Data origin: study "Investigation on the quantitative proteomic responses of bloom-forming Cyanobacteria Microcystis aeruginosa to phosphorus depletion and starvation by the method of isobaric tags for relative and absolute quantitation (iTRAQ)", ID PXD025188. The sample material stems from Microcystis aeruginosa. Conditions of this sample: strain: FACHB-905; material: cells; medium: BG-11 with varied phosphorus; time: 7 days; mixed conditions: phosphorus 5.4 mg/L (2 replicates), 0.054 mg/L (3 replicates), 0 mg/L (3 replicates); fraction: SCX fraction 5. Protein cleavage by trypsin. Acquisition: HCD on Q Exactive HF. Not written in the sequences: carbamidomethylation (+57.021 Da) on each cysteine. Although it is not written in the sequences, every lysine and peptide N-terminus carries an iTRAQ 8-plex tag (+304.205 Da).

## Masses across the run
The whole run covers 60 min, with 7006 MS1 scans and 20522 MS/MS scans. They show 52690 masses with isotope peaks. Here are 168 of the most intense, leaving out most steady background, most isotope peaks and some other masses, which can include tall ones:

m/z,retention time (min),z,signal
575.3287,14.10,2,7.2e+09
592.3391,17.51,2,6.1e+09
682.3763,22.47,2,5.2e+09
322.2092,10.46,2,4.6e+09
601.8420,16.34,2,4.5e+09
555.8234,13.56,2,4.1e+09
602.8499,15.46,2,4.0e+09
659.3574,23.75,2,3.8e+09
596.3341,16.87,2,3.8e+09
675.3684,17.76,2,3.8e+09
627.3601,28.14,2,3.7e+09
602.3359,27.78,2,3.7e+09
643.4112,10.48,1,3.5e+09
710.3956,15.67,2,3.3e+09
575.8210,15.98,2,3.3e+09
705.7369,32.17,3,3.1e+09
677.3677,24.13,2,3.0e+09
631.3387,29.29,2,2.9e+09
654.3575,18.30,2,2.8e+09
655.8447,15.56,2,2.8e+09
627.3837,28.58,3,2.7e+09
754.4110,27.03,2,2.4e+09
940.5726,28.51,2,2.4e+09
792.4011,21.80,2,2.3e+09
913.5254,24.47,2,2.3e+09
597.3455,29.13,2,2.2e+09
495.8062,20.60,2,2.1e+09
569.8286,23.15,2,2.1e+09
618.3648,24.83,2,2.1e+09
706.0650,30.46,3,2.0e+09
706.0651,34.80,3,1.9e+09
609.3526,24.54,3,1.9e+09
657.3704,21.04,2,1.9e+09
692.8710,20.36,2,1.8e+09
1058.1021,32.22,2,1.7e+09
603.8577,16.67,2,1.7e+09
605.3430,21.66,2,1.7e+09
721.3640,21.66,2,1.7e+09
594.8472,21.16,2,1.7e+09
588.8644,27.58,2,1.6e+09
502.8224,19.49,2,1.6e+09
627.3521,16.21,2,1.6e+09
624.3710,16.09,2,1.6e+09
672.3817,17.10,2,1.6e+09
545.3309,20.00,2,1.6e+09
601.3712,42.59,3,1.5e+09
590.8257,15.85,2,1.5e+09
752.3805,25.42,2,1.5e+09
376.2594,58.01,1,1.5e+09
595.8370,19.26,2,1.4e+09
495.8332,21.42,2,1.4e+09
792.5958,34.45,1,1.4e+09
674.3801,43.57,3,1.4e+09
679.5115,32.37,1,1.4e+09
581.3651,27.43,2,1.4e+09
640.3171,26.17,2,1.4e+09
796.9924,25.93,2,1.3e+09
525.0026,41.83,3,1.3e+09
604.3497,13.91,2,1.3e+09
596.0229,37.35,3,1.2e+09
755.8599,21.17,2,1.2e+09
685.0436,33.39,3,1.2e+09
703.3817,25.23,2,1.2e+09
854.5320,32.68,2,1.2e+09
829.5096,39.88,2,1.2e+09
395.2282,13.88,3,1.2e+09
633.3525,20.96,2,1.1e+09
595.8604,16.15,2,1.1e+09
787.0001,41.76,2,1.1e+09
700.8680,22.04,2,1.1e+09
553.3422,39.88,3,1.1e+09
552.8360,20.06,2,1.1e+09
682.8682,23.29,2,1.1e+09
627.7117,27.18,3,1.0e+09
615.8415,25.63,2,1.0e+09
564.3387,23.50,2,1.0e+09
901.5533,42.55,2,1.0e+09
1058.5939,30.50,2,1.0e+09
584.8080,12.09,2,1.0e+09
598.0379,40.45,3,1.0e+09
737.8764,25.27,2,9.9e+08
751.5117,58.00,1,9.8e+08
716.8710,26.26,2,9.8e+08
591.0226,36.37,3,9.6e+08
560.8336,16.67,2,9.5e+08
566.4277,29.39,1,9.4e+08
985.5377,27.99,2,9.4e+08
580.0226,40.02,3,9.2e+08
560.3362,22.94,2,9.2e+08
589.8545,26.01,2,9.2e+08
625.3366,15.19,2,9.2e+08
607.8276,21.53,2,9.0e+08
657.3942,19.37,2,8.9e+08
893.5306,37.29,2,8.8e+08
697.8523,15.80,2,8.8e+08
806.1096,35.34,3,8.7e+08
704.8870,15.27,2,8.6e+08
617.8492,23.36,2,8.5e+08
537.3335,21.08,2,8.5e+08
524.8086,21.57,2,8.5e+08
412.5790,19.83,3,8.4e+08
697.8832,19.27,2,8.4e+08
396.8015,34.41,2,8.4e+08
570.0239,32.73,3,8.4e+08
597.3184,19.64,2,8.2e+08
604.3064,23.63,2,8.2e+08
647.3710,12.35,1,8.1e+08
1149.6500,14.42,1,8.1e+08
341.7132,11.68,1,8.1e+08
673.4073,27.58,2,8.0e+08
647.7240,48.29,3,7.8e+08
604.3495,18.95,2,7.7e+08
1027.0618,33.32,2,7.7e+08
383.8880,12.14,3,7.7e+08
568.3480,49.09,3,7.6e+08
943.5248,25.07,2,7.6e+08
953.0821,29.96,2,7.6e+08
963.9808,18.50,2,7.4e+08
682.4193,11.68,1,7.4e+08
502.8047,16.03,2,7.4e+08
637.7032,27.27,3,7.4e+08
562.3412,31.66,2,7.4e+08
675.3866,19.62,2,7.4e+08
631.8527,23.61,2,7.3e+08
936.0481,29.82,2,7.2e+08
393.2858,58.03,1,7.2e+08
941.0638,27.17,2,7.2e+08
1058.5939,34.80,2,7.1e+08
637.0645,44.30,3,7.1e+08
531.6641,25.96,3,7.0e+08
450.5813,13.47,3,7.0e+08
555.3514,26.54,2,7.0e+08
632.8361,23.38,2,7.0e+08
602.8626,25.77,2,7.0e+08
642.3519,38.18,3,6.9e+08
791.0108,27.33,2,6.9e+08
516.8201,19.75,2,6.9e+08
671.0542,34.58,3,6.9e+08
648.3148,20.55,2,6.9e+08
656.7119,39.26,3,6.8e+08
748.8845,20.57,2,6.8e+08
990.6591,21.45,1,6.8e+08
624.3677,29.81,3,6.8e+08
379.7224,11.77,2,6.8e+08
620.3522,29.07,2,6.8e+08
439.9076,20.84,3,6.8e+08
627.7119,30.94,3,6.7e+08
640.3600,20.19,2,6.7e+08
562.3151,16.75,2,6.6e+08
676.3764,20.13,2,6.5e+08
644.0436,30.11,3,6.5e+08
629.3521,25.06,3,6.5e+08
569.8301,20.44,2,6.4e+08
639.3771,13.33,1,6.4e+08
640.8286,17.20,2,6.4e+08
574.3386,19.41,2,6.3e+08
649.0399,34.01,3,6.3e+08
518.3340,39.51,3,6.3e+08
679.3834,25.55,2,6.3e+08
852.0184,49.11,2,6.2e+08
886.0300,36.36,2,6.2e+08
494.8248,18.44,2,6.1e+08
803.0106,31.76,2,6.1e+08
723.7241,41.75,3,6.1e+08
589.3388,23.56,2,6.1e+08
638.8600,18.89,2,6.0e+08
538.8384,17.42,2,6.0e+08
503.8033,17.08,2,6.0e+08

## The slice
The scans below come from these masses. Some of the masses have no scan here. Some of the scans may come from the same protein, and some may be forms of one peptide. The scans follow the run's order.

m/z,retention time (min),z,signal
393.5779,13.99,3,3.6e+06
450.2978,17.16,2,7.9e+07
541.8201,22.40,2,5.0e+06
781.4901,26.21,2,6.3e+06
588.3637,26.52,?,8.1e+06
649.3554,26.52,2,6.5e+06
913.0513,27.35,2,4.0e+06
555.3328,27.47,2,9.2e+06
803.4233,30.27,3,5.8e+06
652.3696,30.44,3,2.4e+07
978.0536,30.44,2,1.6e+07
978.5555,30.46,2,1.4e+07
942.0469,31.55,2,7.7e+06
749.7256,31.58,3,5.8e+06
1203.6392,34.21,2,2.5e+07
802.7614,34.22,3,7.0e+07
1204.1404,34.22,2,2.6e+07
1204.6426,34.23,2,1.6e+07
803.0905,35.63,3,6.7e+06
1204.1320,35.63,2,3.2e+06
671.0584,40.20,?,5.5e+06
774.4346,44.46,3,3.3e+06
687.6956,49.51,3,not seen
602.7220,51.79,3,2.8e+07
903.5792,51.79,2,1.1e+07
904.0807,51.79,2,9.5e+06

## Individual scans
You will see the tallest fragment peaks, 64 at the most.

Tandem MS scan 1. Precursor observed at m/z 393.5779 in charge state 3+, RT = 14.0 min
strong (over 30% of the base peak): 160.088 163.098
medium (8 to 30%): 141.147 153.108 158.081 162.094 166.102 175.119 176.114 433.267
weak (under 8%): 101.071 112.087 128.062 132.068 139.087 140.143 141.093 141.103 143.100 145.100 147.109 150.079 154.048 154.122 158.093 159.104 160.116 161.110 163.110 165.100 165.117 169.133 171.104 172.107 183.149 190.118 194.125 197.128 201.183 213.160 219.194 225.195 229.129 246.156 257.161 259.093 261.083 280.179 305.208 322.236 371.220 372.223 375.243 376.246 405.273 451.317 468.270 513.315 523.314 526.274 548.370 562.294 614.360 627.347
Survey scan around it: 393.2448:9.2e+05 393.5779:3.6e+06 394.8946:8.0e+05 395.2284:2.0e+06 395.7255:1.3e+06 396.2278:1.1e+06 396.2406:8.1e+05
ID: QLTATLAR via the M+1 peak
Chance of being right: 35%
Not ruled out: none of these, 65%
From: DUF6398 domain-containing protein (MAE_11940, B0JSX2), if the peptide is right
Fragment ions: 175.119 y1, 246.156 y2, 433.267 b1, 158.093 y1-17, 229.129 y2-17, 513.315 y5-18, 257.161 y5-18(2+), 614.360 y6-18, 405.273 a1, 101.071 Q immonium, 112.087 R-17 immonium

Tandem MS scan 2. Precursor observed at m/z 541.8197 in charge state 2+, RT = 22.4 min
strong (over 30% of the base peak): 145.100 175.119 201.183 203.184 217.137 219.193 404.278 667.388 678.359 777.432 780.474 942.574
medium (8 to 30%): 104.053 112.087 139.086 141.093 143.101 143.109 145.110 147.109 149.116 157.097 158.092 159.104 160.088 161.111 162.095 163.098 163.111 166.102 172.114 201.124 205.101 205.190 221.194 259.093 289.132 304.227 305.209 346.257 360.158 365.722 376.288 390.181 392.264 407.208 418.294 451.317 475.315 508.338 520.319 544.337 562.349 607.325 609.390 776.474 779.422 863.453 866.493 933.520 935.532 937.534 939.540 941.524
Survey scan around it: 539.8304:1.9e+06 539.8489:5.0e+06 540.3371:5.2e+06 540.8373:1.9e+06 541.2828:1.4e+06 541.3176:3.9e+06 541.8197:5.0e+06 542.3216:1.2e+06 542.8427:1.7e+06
ID: VASLTMR via the M+1 peak
Chance of being right: 99%
From: CyrO (MAE_19050, B0JWP7)
Fragment ions: 175.119 y1, 407.208 y3, 607.325 y5, 678.359 y6, 404.278 b1, 475.315 b2, 562.349 b3, 776.474 b5, 158.092 y1-17, 289.132 y2-17, 390.181 y3-17, 544.337 b3-18, 376.288 a1, 104.053 M immonium, 112.087 R-17 immonium, 305.209 cleaved tag

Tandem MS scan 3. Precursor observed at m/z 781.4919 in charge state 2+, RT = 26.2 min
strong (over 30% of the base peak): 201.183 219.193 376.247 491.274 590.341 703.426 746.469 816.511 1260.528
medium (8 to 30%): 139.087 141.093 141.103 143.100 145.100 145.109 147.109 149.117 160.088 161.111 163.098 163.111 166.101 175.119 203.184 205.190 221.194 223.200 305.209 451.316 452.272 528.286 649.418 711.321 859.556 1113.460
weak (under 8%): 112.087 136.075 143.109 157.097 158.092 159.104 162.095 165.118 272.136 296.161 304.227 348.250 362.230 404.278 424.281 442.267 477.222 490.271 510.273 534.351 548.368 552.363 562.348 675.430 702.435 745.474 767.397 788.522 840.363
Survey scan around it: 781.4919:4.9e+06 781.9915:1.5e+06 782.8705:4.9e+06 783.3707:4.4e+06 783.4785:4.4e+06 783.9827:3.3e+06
ID: ADVLLPPTK
Chance of being right: 99%
From: Mg-protoporphyrin IX chelatase (chlD, B0JUF2)
Fragment ions: 451.316 y1, 552.363 y2, 649.418 y3, 746.469 y4, 859.556 y5, 376.247 b1, 491.274 b2, 590.341 b3, 703.426 b4, 816.511 b5, 534.351 y2-18, 348.250 a1, 562.348 a3, 675.430 a4, 296.161 int PPT, 305.209 cleaved tag

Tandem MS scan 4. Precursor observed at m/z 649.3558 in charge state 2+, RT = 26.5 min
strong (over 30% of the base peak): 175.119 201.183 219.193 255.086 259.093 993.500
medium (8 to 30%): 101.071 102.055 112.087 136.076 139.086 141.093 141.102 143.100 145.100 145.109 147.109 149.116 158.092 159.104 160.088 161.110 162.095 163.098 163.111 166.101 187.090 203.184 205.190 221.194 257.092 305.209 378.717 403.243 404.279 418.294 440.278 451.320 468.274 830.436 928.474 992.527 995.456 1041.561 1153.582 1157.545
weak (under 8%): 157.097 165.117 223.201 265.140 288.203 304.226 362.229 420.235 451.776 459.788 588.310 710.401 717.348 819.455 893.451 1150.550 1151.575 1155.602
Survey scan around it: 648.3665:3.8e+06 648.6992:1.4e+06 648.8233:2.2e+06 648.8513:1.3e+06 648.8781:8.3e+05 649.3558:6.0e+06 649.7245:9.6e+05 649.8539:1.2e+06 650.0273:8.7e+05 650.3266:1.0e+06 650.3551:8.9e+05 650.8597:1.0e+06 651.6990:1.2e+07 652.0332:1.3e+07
ID: YLEQLGDR
Chance of being right: 99%
From: DUF6398 domain-containing protein (MAE_11940, B0JSX2)
Fragment ions: 175.119 y1, 588.310 y5, 717.348 y6, 830.436 y7, 468.274 b1, 710.401 b3, 158.092 y1-17, 440.278 a1, 101.071 Q immonium, 102.055 E immonium, 112.087 R-17 immonium, 136.076 Y immonium

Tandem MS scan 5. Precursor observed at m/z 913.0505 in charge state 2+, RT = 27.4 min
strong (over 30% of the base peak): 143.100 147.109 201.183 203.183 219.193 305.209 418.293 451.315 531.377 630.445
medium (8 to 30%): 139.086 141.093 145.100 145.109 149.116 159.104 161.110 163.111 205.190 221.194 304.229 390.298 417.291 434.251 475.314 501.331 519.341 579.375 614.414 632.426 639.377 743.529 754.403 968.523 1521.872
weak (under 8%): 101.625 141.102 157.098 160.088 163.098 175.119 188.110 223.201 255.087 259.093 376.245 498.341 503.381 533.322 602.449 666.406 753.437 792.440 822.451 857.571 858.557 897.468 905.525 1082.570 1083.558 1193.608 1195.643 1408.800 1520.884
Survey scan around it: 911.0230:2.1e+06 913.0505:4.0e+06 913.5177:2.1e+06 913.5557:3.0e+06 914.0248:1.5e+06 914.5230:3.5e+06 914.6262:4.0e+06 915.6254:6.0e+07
ID: ILVLNAGSSSQK
Chance of being right: 99%
From: Acetate kinase (ackA, B0JMT8)
Fragment ions: 451.315 y1, 579.375 y2, 666.406 y3, 753.437 y4, 968.523 y7, 1082.570 y8, 1195.643 y9, 418.293 b1, 531.377 b2, 630.445 b3, 743.529 b4, 857.571 b5, 822.451 y5-18, 390.298 a1, 503.381 a2, 602.449 a3, 305.209 cleaved tag

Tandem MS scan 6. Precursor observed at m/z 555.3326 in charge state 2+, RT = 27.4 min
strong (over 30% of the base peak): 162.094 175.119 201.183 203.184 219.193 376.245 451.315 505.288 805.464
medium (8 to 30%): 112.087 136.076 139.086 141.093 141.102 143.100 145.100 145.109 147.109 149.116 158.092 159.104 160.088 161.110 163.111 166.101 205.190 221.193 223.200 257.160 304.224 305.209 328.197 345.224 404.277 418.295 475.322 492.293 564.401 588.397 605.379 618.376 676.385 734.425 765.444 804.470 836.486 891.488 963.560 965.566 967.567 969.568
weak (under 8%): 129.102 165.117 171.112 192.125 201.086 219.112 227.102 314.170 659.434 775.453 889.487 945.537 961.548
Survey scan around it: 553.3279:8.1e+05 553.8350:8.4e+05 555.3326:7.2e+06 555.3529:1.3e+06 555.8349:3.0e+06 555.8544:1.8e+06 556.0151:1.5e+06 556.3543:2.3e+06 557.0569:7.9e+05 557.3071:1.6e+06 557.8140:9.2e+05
ID: AEIFAVR
Chance of being right: 99%
From: Mg-protoporphyrin IX chelatase (chlD, B0JUF2)
Fragment ions: 175.119 y1, 345.224 y3, 492.293 y4, 605.379 y5, 734.425 y6, 376.245 b1, 505.288 b2, 618.376 b3, 765.444 b4, 836.486 b5, 158.092 y1-17, 257.160 y2-17, 328.197 y3-17, 112.087 R-17 immonium

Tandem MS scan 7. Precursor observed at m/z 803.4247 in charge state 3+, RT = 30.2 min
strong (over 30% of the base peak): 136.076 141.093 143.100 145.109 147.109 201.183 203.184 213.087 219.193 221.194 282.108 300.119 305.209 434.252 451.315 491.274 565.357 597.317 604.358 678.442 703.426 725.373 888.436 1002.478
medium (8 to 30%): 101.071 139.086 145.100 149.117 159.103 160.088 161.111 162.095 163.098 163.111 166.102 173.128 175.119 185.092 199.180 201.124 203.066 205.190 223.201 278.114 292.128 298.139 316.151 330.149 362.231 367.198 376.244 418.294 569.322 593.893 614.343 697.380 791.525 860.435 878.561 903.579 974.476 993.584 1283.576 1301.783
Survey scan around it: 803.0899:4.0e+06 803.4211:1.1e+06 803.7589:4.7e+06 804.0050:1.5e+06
ID: EYQYNPDSLN[Deamidated]SLLNK via the M+1 peak
Chance of being right: 90%
From: Acetate kinase (ackA, B0JMT8)
Fragment ions: 451.315 y1, 565.357 y2, 678.442 y3, 791.525 y4, 878.561 y5, 993.584 y6, 434.252 b1, 597.317 b2, 725.373 b3, 888.436 b4, 1002.478 b5, 1283.576 b8-18, 569.322 a2, 697.380 a3, 282.108 int PDS-18, 298.139 int DSL-18, 300.119 int PDS, 316.151 int DSL, 101.071 Q immonium, 136.076 Y immonium, 305.209 cleaved tag

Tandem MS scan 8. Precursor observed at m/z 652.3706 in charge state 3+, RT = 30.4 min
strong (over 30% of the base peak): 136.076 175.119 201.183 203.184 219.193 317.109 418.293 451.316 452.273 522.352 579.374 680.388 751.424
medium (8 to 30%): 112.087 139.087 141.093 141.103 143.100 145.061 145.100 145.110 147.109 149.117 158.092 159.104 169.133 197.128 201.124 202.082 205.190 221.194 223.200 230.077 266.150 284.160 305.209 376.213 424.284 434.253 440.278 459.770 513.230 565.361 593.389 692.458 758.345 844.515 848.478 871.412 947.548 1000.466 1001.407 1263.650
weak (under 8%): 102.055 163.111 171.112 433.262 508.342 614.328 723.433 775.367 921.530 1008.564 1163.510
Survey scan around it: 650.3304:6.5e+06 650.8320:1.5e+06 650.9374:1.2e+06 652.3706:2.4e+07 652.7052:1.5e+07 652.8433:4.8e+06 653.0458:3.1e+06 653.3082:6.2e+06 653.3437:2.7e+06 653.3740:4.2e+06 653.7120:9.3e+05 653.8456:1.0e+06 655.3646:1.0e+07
ID: FLDAPVSGGDIGAK
Chance of being right: 99%
From: 3-hydroxyisobutyrate dehydrogenase (MAE_39960, B0JQU9)
Fragment ions: 451.316 y1, 522.352 y2, 579.374 y3, 692.458 y4, 921.530 y7, 1008.564 y8, 565.361 b2, 680.388 b3, 751.424 b4, 848.478 b5, 947.548 b6, 1263.650 b10, 424.284 a1, 723.433 a4, 202.082 int SGG, 230.077 int GGD, 266.150 int PVS-18, 284.160 int PVS, 317.109 int SGGD, 513.230 int PVSGGD, 305.209 cleaved tag

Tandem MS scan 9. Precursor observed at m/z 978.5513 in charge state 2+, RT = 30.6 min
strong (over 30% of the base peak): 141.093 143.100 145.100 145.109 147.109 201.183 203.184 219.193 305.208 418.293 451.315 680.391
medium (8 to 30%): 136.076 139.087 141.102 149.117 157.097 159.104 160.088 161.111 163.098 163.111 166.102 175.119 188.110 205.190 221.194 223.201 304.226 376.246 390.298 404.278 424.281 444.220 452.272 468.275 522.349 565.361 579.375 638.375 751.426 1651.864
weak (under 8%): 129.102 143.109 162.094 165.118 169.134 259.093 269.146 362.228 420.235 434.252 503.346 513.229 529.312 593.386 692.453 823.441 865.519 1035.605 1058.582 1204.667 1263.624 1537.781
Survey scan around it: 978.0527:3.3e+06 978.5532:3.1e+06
ID: FLDAPVSGGDIGAK via the M+1 peak
Chance of being right: 99%
From: 3-hydroxyisobutyrate dehydrogenase (MAE_39960, B0JQU9)
Fragment ions: 451.315 y1, 522.349 y2, 579.375 y3, 692.453 y4, 1204.667 y10, 638.375 y11(2+), 452.272 b1, 565.361 b2, 680.391 b3, 751.426 b4, 1263.624 b10, 424.281 a1, 305.208 cleaved tag

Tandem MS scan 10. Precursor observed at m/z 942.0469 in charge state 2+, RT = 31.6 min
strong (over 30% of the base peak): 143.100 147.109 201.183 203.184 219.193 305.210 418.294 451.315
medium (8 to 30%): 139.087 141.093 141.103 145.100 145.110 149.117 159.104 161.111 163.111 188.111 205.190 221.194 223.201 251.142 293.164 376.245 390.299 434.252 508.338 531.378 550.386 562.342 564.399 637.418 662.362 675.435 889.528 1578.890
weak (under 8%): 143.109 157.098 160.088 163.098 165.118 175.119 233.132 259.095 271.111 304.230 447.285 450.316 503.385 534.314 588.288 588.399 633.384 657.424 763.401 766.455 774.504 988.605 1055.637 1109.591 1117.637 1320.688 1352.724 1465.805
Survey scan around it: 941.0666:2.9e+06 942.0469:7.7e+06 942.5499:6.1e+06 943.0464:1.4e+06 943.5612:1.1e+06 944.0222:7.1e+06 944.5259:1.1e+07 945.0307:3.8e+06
ID: LLGSVDVEESVK
Chance of being right: 99%
From: Mg-protoporphyrin IX chelatase (chlD, B0JUF2)
Fragment ions: 451.315 y1, 550.386 y2, 637.418 y3, 766.455 y4, 1109.591 y7, 1352.724 y10, 1465.805 y11, 418.294 b1, 531.378 b2, 588.399 b3, 675.435 b4, 774.504 b5, 889.528 b6, 988.605 b7, 1117.637 b8, 657.424 b4-18, 390.299 a1, 503.385 a2, 305.210 cleaved tag

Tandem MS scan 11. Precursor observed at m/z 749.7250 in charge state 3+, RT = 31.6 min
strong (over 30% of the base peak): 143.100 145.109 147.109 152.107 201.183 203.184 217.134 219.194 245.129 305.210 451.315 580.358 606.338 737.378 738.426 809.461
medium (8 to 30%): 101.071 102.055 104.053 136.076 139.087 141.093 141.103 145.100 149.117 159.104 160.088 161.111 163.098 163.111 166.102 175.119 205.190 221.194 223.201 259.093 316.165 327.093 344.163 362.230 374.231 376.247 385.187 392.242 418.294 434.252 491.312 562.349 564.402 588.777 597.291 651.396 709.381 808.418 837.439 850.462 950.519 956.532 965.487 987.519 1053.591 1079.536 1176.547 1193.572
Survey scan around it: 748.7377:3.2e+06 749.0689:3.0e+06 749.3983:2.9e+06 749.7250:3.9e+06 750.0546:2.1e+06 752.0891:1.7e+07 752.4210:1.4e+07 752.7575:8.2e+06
ID: SIN[Deamidated]MVDNNPFASAEK via the M+1 peak
Chance of being right: 90%
From: Uncharacterized protein (MAE_00250, B0JFQ2)
Fragment ions: 451.315 y1, 580.358 y2, 651.396 y3, 738.426 y4, 809.461 y5, 956.532 y6, 1053.591 y7, 392.242 b1, 850.462 b5, 965.487 b6, 1079.536 b7, 1193.572 b8, 562.349 y2-18, 1176.547 b8-17, 316.165 int PFA, 102.055 E immonium, 104.053 M immonium, 305.210 cleaved tag

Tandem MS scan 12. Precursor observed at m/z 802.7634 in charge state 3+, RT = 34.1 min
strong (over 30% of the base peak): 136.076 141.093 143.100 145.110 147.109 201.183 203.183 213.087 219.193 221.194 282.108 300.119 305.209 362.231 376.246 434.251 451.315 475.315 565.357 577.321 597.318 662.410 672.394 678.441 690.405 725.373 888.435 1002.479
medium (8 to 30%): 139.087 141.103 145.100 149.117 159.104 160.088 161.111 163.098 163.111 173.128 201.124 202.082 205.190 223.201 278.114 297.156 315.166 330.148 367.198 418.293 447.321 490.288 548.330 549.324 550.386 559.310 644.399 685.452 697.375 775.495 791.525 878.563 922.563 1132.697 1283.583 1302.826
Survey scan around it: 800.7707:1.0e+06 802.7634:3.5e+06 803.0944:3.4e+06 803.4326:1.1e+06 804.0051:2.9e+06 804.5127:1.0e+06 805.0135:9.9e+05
ID: EYQYNPDSLNSLLNK
Chance of being right: 99%
From: Acetate kinase (ackA, B0JMT8)
Fragment ions: 451.315 y1, 565.357 y2, 678.441 y3, 791.525 y4, 878.563 y5, 434.251 b1, 597.318 b2, 725.373 b3, 888.435 b4, 1002.479 b5, 548.330 y2-17, 1283.583 b8-18, 697.375 a3, 282.108 int PDS-18, 297.156 int SLN-18, 300.119 int PDS, 315.166 int SLN, 136.076 Y immonium, 305.209 cleaved tag

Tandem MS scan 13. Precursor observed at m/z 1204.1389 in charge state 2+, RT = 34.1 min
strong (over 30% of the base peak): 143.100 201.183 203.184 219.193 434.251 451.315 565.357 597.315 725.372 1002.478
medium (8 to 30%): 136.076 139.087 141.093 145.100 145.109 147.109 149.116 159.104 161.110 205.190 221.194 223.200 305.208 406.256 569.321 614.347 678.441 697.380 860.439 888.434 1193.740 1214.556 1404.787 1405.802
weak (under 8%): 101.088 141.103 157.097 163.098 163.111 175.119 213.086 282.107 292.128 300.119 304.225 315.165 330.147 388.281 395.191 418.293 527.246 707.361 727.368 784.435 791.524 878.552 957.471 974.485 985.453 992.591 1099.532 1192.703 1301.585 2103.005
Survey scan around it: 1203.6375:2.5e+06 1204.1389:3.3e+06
ID: EYQYNPDSLNSLLNK via the M+1 peak
Chance of being right: 99%
From: Acetate kinase (ackA, B0JMT8)
Fragment ions: 451.315 y1, 565.357 y2, 678.441 y3, 791.524 y4, 878.552 y5, 992.591 y6, 1192.703 y8, 1404.787 y10, 434.251 b1, 597.315 b2, 725.372 b3, 888.434 b4, 1002.478 b5, 1099.532 b6, 1214.556 b7, 1301.585 b8, 707.361 b3-18, 985.453 b5-17, 406.256 a1, 569.321 a2, 697.380 a3, 860.439 a4, 974.485 a5, 213.086 int PD, 282.107 int PDS-18, 292.128 int YQ, 300.119 int PDS, 315.165 int SLN, 527.246 int PDSLN, 136.076 Y immonium, 305.208 cleaved tag, 1405.802 y10 iso1

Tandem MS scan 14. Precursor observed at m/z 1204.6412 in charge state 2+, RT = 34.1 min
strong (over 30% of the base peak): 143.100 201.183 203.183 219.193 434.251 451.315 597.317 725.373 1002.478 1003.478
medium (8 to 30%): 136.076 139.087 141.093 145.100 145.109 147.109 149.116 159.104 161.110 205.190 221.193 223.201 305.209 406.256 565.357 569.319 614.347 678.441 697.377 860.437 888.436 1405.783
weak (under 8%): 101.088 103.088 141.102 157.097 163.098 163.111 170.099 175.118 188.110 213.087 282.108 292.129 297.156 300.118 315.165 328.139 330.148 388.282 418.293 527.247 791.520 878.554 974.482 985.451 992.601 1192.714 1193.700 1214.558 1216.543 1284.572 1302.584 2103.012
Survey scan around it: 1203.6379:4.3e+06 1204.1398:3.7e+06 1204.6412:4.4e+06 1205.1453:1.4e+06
ID: EYQYNPDSLNSLLNK via the M+2 peak
Chance of being right: 98%
From: Acetate kinase (ackA, B0JMT8)
Fragment ions: 451.315 y1, 565.357 y2, 678.441 y3, 791.520 y4, 878.554 y5, 992.601 y6, 1192.714 y8, 434.251 b1, 597.317 b2, 725.373 b3, 888.436 b4, 1002.478 b5, 1214.558 b7, 985.451 b5-17, 1284.572 b8-17, 406.256 a1, 569.319 a2, 697.377 a3, 860.437 a4, 974.482 a5, 213.087 int PD, 282.108 int PDS-18, 292.129 int YQ, 297.156 int SLN-18, 300.118 int PDS, 315.165 int SLN, 527.247 int PDSLN, 136.076 Y immonium, 305.209 cleaved tag, 1003.478 b5 iso1

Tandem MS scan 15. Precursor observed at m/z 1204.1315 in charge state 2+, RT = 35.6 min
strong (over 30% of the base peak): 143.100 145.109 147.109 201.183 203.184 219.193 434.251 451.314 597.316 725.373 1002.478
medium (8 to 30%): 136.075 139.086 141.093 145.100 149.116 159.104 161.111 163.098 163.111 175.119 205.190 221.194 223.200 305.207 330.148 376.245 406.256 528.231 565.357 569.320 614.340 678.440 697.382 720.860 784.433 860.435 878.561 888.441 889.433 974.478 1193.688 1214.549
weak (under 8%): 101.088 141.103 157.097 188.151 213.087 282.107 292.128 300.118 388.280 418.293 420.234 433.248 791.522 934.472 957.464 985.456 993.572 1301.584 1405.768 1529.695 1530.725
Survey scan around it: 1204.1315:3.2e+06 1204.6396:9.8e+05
Against scan 12, this peptide measures about 0.98 Da heavier. The peaks in common include that scan's b3, b4, b5, y1, y2, y3, y4 and y5.
ID: EYQYNPDSLN[Deamidated]SLLNK
Chance of being right: 99%
From: Acetate kinase (ackA, B0JMT8)
Fragment ions: 451.314 y1, 565.357 y2, 678.440 y3, 791.522 y4, 878.561 y5, 993.572 y6, 1193.688 y8, 1405.768 y10, 434.251 b1, 597.316 b2, 725.373 b3, 888.441 b4, 1002.478 b5, 1214.549 b7, 1301.584 b8, 1529.695 b10, 985.456 b5-17, 406.256 a1, 569.320 a2, 697.382 a3, 860.435 a4, 974.478 a5, 213.087 int PD, 282.107 int PDS-18, 292.128 int YQ, 300.118 int PDS, 136.075 Y immonium

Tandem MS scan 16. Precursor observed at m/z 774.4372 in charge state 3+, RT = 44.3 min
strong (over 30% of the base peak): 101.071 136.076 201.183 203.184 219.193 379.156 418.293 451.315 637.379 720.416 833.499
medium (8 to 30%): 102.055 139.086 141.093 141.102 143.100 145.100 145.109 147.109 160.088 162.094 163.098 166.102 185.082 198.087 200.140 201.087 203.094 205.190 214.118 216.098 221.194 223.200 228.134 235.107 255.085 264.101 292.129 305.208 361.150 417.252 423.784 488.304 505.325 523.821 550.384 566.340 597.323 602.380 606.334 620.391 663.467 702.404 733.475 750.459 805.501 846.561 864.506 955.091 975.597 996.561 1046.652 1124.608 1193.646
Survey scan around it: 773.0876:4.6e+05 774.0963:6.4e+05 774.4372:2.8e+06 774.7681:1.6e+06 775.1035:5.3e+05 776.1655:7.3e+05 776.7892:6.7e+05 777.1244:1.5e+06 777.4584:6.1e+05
ID: LSSQLYQSFVNIADK
Chance of being right: 99%
From: Uncharacterized protein (MAE_00250, B0JFQ2)
Fragment ions: 451.315 y1, 566.340 y2, 637.379 y3, 750.459 y4, 864.506 y5, 418.293 b1, 505.325 b2, 720.416 b4, 833.499 b5, 996.561 b6, 1124.608 b7, 702.404 b4-18, 1193.646 b8-18, 805.501 a5, 361.150 int YQS-18, 379.156 int YQS, 101.071 Q immonium, 136.076 Y immonium, 305.208 cleaved tag

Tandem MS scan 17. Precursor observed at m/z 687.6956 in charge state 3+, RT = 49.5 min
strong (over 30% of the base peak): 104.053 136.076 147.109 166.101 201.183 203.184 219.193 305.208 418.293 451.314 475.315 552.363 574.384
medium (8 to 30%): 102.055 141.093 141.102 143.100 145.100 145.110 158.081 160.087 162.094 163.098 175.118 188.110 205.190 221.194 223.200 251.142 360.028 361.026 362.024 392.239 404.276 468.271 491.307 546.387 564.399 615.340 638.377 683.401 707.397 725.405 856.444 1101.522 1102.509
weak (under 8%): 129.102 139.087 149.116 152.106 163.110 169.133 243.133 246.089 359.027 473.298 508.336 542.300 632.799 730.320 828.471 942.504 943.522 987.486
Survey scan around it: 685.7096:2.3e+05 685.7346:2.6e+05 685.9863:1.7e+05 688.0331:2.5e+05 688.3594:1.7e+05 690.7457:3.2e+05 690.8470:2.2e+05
ID: SVFSMMNYLMTK via the M+1 peak
Chance of being right: 90%
Not ruled out: SVFSMMN[Deamidated]YLMTK, 10%
Deamidation and a 13C precursor both add about 1 Da.
From: Phosphoenolpyruvate carboxykinase (ATP) (pckA, B0JPC7)
Fragment ions (first sequence): 451.314 y1, 552.363 y2, 683.401 y3, 392.239 b1, 491.307 b2, 638.377 b3, 725.405 b4, 856.444 b5, 987.486 b6, 1101.522 b7, 942.504 y5-17, 473.298 b2-18, 707.397 b4-18, 104.053 M immonium, 136.076 Y immonium, 305.208 cleaved tag

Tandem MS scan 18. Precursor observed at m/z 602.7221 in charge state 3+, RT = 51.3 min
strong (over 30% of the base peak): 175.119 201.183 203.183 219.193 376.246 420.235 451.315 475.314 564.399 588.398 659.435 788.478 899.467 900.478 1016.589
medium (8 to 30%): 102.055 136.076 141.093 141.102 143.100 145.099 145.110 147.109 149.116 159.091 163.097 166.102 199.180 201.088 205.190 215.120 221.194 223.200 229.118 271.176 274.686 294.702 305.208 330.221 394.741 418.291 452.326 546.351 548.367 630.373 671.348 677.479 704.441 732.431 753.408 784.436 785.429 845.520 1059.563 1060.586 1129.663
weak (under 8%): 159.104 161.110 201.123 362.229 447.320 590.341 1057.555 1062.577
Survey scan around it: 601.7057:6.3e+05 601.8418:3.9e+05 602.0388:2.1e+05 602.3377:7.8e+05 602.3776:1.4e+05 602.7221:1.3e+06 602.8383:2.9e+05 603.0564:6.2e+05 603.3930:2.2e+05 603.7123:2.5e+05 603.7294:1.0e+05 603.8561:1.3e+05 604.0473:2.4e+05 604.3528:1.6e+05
ID: AVLAELDLLLK
Chance of being right: 99%
From: DUF3727 domain-containing protein (MAE_50640, B0JWZ9)
Fragment ions: 451.315 y1, 564.399 y2, 677.479 y3, 376.246 b1, 475.314 b2, 588.398 b3, 659.435 b4, 788.478 b5, 1016.589 b7, 1129.663 b8, 447.320 a2, 102.055 E immonium, 305.208 cleaved tag

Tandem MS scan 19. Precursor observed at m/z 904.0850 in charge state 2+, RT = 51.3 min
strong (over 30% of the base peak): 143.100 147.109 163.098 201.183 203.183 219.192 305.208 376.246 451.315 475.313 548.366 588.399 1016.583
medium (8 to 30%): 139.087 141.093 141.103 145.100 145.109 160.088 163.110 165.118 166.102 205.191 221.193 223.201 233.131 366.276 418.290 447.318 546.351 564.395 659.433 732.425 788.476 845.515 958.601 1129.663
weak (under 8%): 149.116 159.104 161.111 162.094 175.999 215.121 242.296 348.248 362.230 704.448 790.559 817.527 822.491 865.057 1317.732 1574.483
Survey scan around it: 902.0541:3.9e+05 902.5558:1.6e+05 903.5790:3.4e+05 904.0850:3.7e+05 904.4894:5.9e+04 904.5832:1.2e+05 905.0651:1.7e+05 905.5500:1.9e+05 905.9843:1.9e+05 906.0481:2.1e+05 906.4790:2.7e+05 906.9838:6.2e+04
ID: AVLAELDLLLK via the M+1 peak
Chance of being right: 99%
From: DUF3727 domain-containing protein (MAE_50640, B0JWZ9)
Fragment ions: 451.315 y1, 564.395 y2, 790.559 y4, 376.246 b1, 475.313 b2, 588.399 b3, 659.433 b4, 788.476 b5, 1016.583 b7, 1129.663 b8, 348.248 a1, 447.318 a2, 305.208 cleaved tag

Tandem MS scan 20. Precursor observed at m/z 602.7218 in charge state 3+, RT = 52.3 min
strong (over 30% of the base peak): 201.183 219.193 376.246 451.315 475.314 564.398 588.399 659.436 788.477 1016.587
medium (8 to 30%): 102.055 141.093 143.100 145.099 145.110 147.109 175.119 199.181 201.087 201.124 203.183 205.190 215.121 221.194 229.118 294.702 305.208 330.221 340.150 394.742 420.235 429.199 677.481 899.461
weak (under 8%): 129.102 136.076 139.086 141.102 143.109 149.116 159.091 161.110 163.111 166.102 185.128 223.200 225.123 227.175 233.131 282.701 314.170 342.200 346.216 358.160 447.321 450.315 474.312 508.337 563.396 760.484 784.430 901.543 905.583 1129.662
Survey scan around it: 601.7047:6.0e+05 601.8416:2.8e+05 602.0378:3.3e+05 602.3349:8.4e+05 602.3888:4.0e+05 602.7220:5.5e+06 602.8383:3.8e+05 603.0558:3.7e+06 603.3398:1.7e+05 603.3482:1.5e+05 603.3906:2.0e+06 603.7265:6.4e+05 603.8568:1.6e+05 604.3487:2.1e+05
Same precursor as scan 18. Recurring here: that scan's b3, b4, b5, b7, b8, y1, y2 and y3.
ID: AVLAELDLLLK
Chance of being right: 99%
From: DUF3727 domain-containing protein (MAE_50640, B0JWZ9)
Fragment ions: 451.315 y1, 564.398 y2, 282.701 y2(2+), 677.481 y3, 905.583 y5, 376.246 b1, 475.314 b2, 588.399 b3, 659.436 b4, 788.477 b5, 1016.587 b7, 1129.662 b8, 447.321 a2, 760.484 a5, 185.128 int LA, 199.181 int LL-28, 201.087 int AE, 201.124 int LD-28, 227.175 int LL, 229.118 int LD, 314.170 int LAE, 340.150 int ELD-18, 342.200 int LDL, 358.160 int ELD, 102.055 E immonium, 305.208 cleaved tag

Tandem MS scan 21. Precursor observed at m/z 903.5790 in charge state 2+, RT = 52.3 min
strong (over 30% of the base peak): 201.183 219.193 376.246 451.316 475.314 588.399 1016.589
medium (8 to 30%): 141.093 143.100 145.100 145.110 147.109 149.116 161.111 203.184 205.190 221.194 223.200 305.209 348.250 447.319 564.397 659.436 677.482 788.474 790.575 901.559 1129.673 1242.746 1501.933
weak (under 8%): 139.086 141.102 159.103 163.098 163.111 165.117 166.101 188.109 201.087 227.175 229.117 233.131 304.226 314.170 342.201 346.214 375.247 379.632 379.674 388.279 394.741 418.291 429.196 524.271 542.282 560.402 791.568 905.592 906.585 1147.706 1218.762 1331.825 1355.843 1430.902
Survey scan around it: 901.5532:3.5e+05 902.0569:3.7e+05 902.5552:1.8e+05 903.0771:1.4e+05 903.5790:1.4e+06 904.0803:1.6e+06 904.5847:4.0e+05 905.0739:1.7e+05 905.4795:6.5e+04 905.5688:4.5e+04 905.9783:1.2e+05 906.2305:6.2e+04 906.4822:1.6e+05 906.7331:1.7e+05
Same neutral mass as scan 20, at another charge and at about the same time. The peaks in common include scan 20's b4, b5, b7, b8, y1, y2, y3 and y5.
ID: AVLAELDLLLK
Chance of being right: 99%
From: DUF3727 domain-containing protein (MAE_50640, B0JWZ9)
Fragment ions: 451.316 y1, 564.397 y2, 677.482 y3, 790.575 y4, 905.592 y5, 1147.706 y7, 1218.762 y8, 1331.825 y9, 1430.902 y10, 376.246 b1, 475.314 b2, 588.399 b3, 659.436 b4, 788.474 b5, 901.559 b6, 1016.589 b7, 1129.673 b8, 1242.746 b9, 1355.843 b10, 348.250 a1, 447.319 a2, 560.402 a3, 201.087 int AE, 227.175 int LL, 229.117 int LD, 314.170 int LAE, 342.201 int LDL, 429.196 int AELD, 305.209 cleaved tag

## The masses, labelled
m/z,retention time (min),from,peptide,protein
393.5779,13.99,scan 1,QLTATLAR via the M+1 peak (only a guess),"DUF6398 domain-containing protein (B0JSX2), if the peptide is right"
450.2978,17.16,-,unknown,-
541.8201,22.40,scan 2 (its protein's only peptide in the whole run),VASLTMR via the M+1 peak,CyrO (B0JWP7) (rests on one peptide)
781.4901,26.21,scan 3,ADVLLPPTK,chlD
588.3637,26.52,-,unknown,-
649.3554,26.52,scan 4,YLEQLGDR,DUF6398 domain-containing protein (B0JSX2)
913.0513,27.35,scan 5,ILVLNAGSSSQK,ackA
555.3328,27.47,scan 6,AEIFAVR,chlD
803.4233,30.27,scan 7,EYQYNPDSLN[Deamidated]SLLNK via the M+1 peak,ackA
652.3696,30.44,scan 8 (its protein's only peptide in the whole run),FLDAPVSGGDIGAK,3-hydroxyisobutyrate dehydrogenase (B0JQU9) (rests on one peptide)
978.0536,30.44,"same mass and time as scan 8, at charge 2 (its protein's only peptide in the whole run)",FLDAPVSGGDIGAK,3-hydroxyisobutyrate dehydrogenase (B0JQU9) (rests on one peptide)
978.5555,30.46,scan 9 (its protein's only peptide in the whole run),FLDAPVSGGDIGAK via the M+1 peak,3-hydroxyisobutyrate dehydrogenase (B0JQU9) (rests on one peptide)
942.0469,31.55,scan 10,LLGSVDVEESVK,chlD
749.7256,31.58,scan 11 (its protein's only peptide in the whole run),SIN[Deamidated]MVDNNPFASAEK via the M+1 peak,Uncharacterized protein (B0JFQ2) (rests on one peptide)
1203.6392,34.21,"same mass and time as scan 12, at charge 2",EYQYNPDSLNSLLNK,ackA
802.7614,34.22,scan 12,EYQYNPDSLNSLLNK,ackA
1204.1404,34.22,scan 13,EYQYNPDSLNSLLNK via the M+1 peak,ackA
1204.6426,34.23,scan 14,EYQYNPDSLNSLLNK via the M+2 peak,ackA
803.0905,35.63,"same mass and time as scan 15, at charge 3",EYQYNPDSLN[Deamidated]SLLNK,ackA
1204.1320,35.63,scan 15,EYQYNPDSLN[Deamidated]SLLNK,ackA
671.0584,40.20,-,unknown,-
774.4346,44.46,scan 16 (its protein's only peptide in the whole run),LSSQLYQSFVNIADK,Uncharacterized protein (B0JFQ2) (rests on one peptide)
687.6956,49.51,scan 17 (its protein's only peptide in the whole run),SVFSMMNYLMTK via the M+1 peak,pckA (rests on one peptide)
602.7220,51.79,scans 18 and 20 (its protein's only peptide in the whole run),AVLAELDLLLK,DUF3727 domain-containing protein (B0JWZ9) (rests on one peptide)
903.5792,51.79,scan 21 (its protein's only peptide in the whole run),AVLAELDLLLK,DUF3727 domain-containing protein (B0JWZ9) (rests on one peptide)
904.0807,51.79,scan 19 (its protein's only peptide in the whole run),AVLAELDLLLK via the M+1 peak,DUF3727 domain-containing protein (B0JWZ9) (rests on one peptide)

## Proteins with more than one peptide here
- Scans 3, 6 and 10: 3 peptides of Mg-protoporphyrin IX chelatase (chlD, B0JUF2). These scans cover residues 111-122, 283-289 and 518-526 of its 665 residues.
- Scans 5, 7, 12, 13, 14 and 15: 2 peptides of Acetate kinase (ackA, B0JMT8). These scans cover residues 3-14 and 260-274 of its 401 residues.
- Scans 11 and 16: 2 peptides of Uncharacterized protein (MAE_00250, B0JFQ2). These scans cover residues 148-162 and 427-441 of its 530 residues.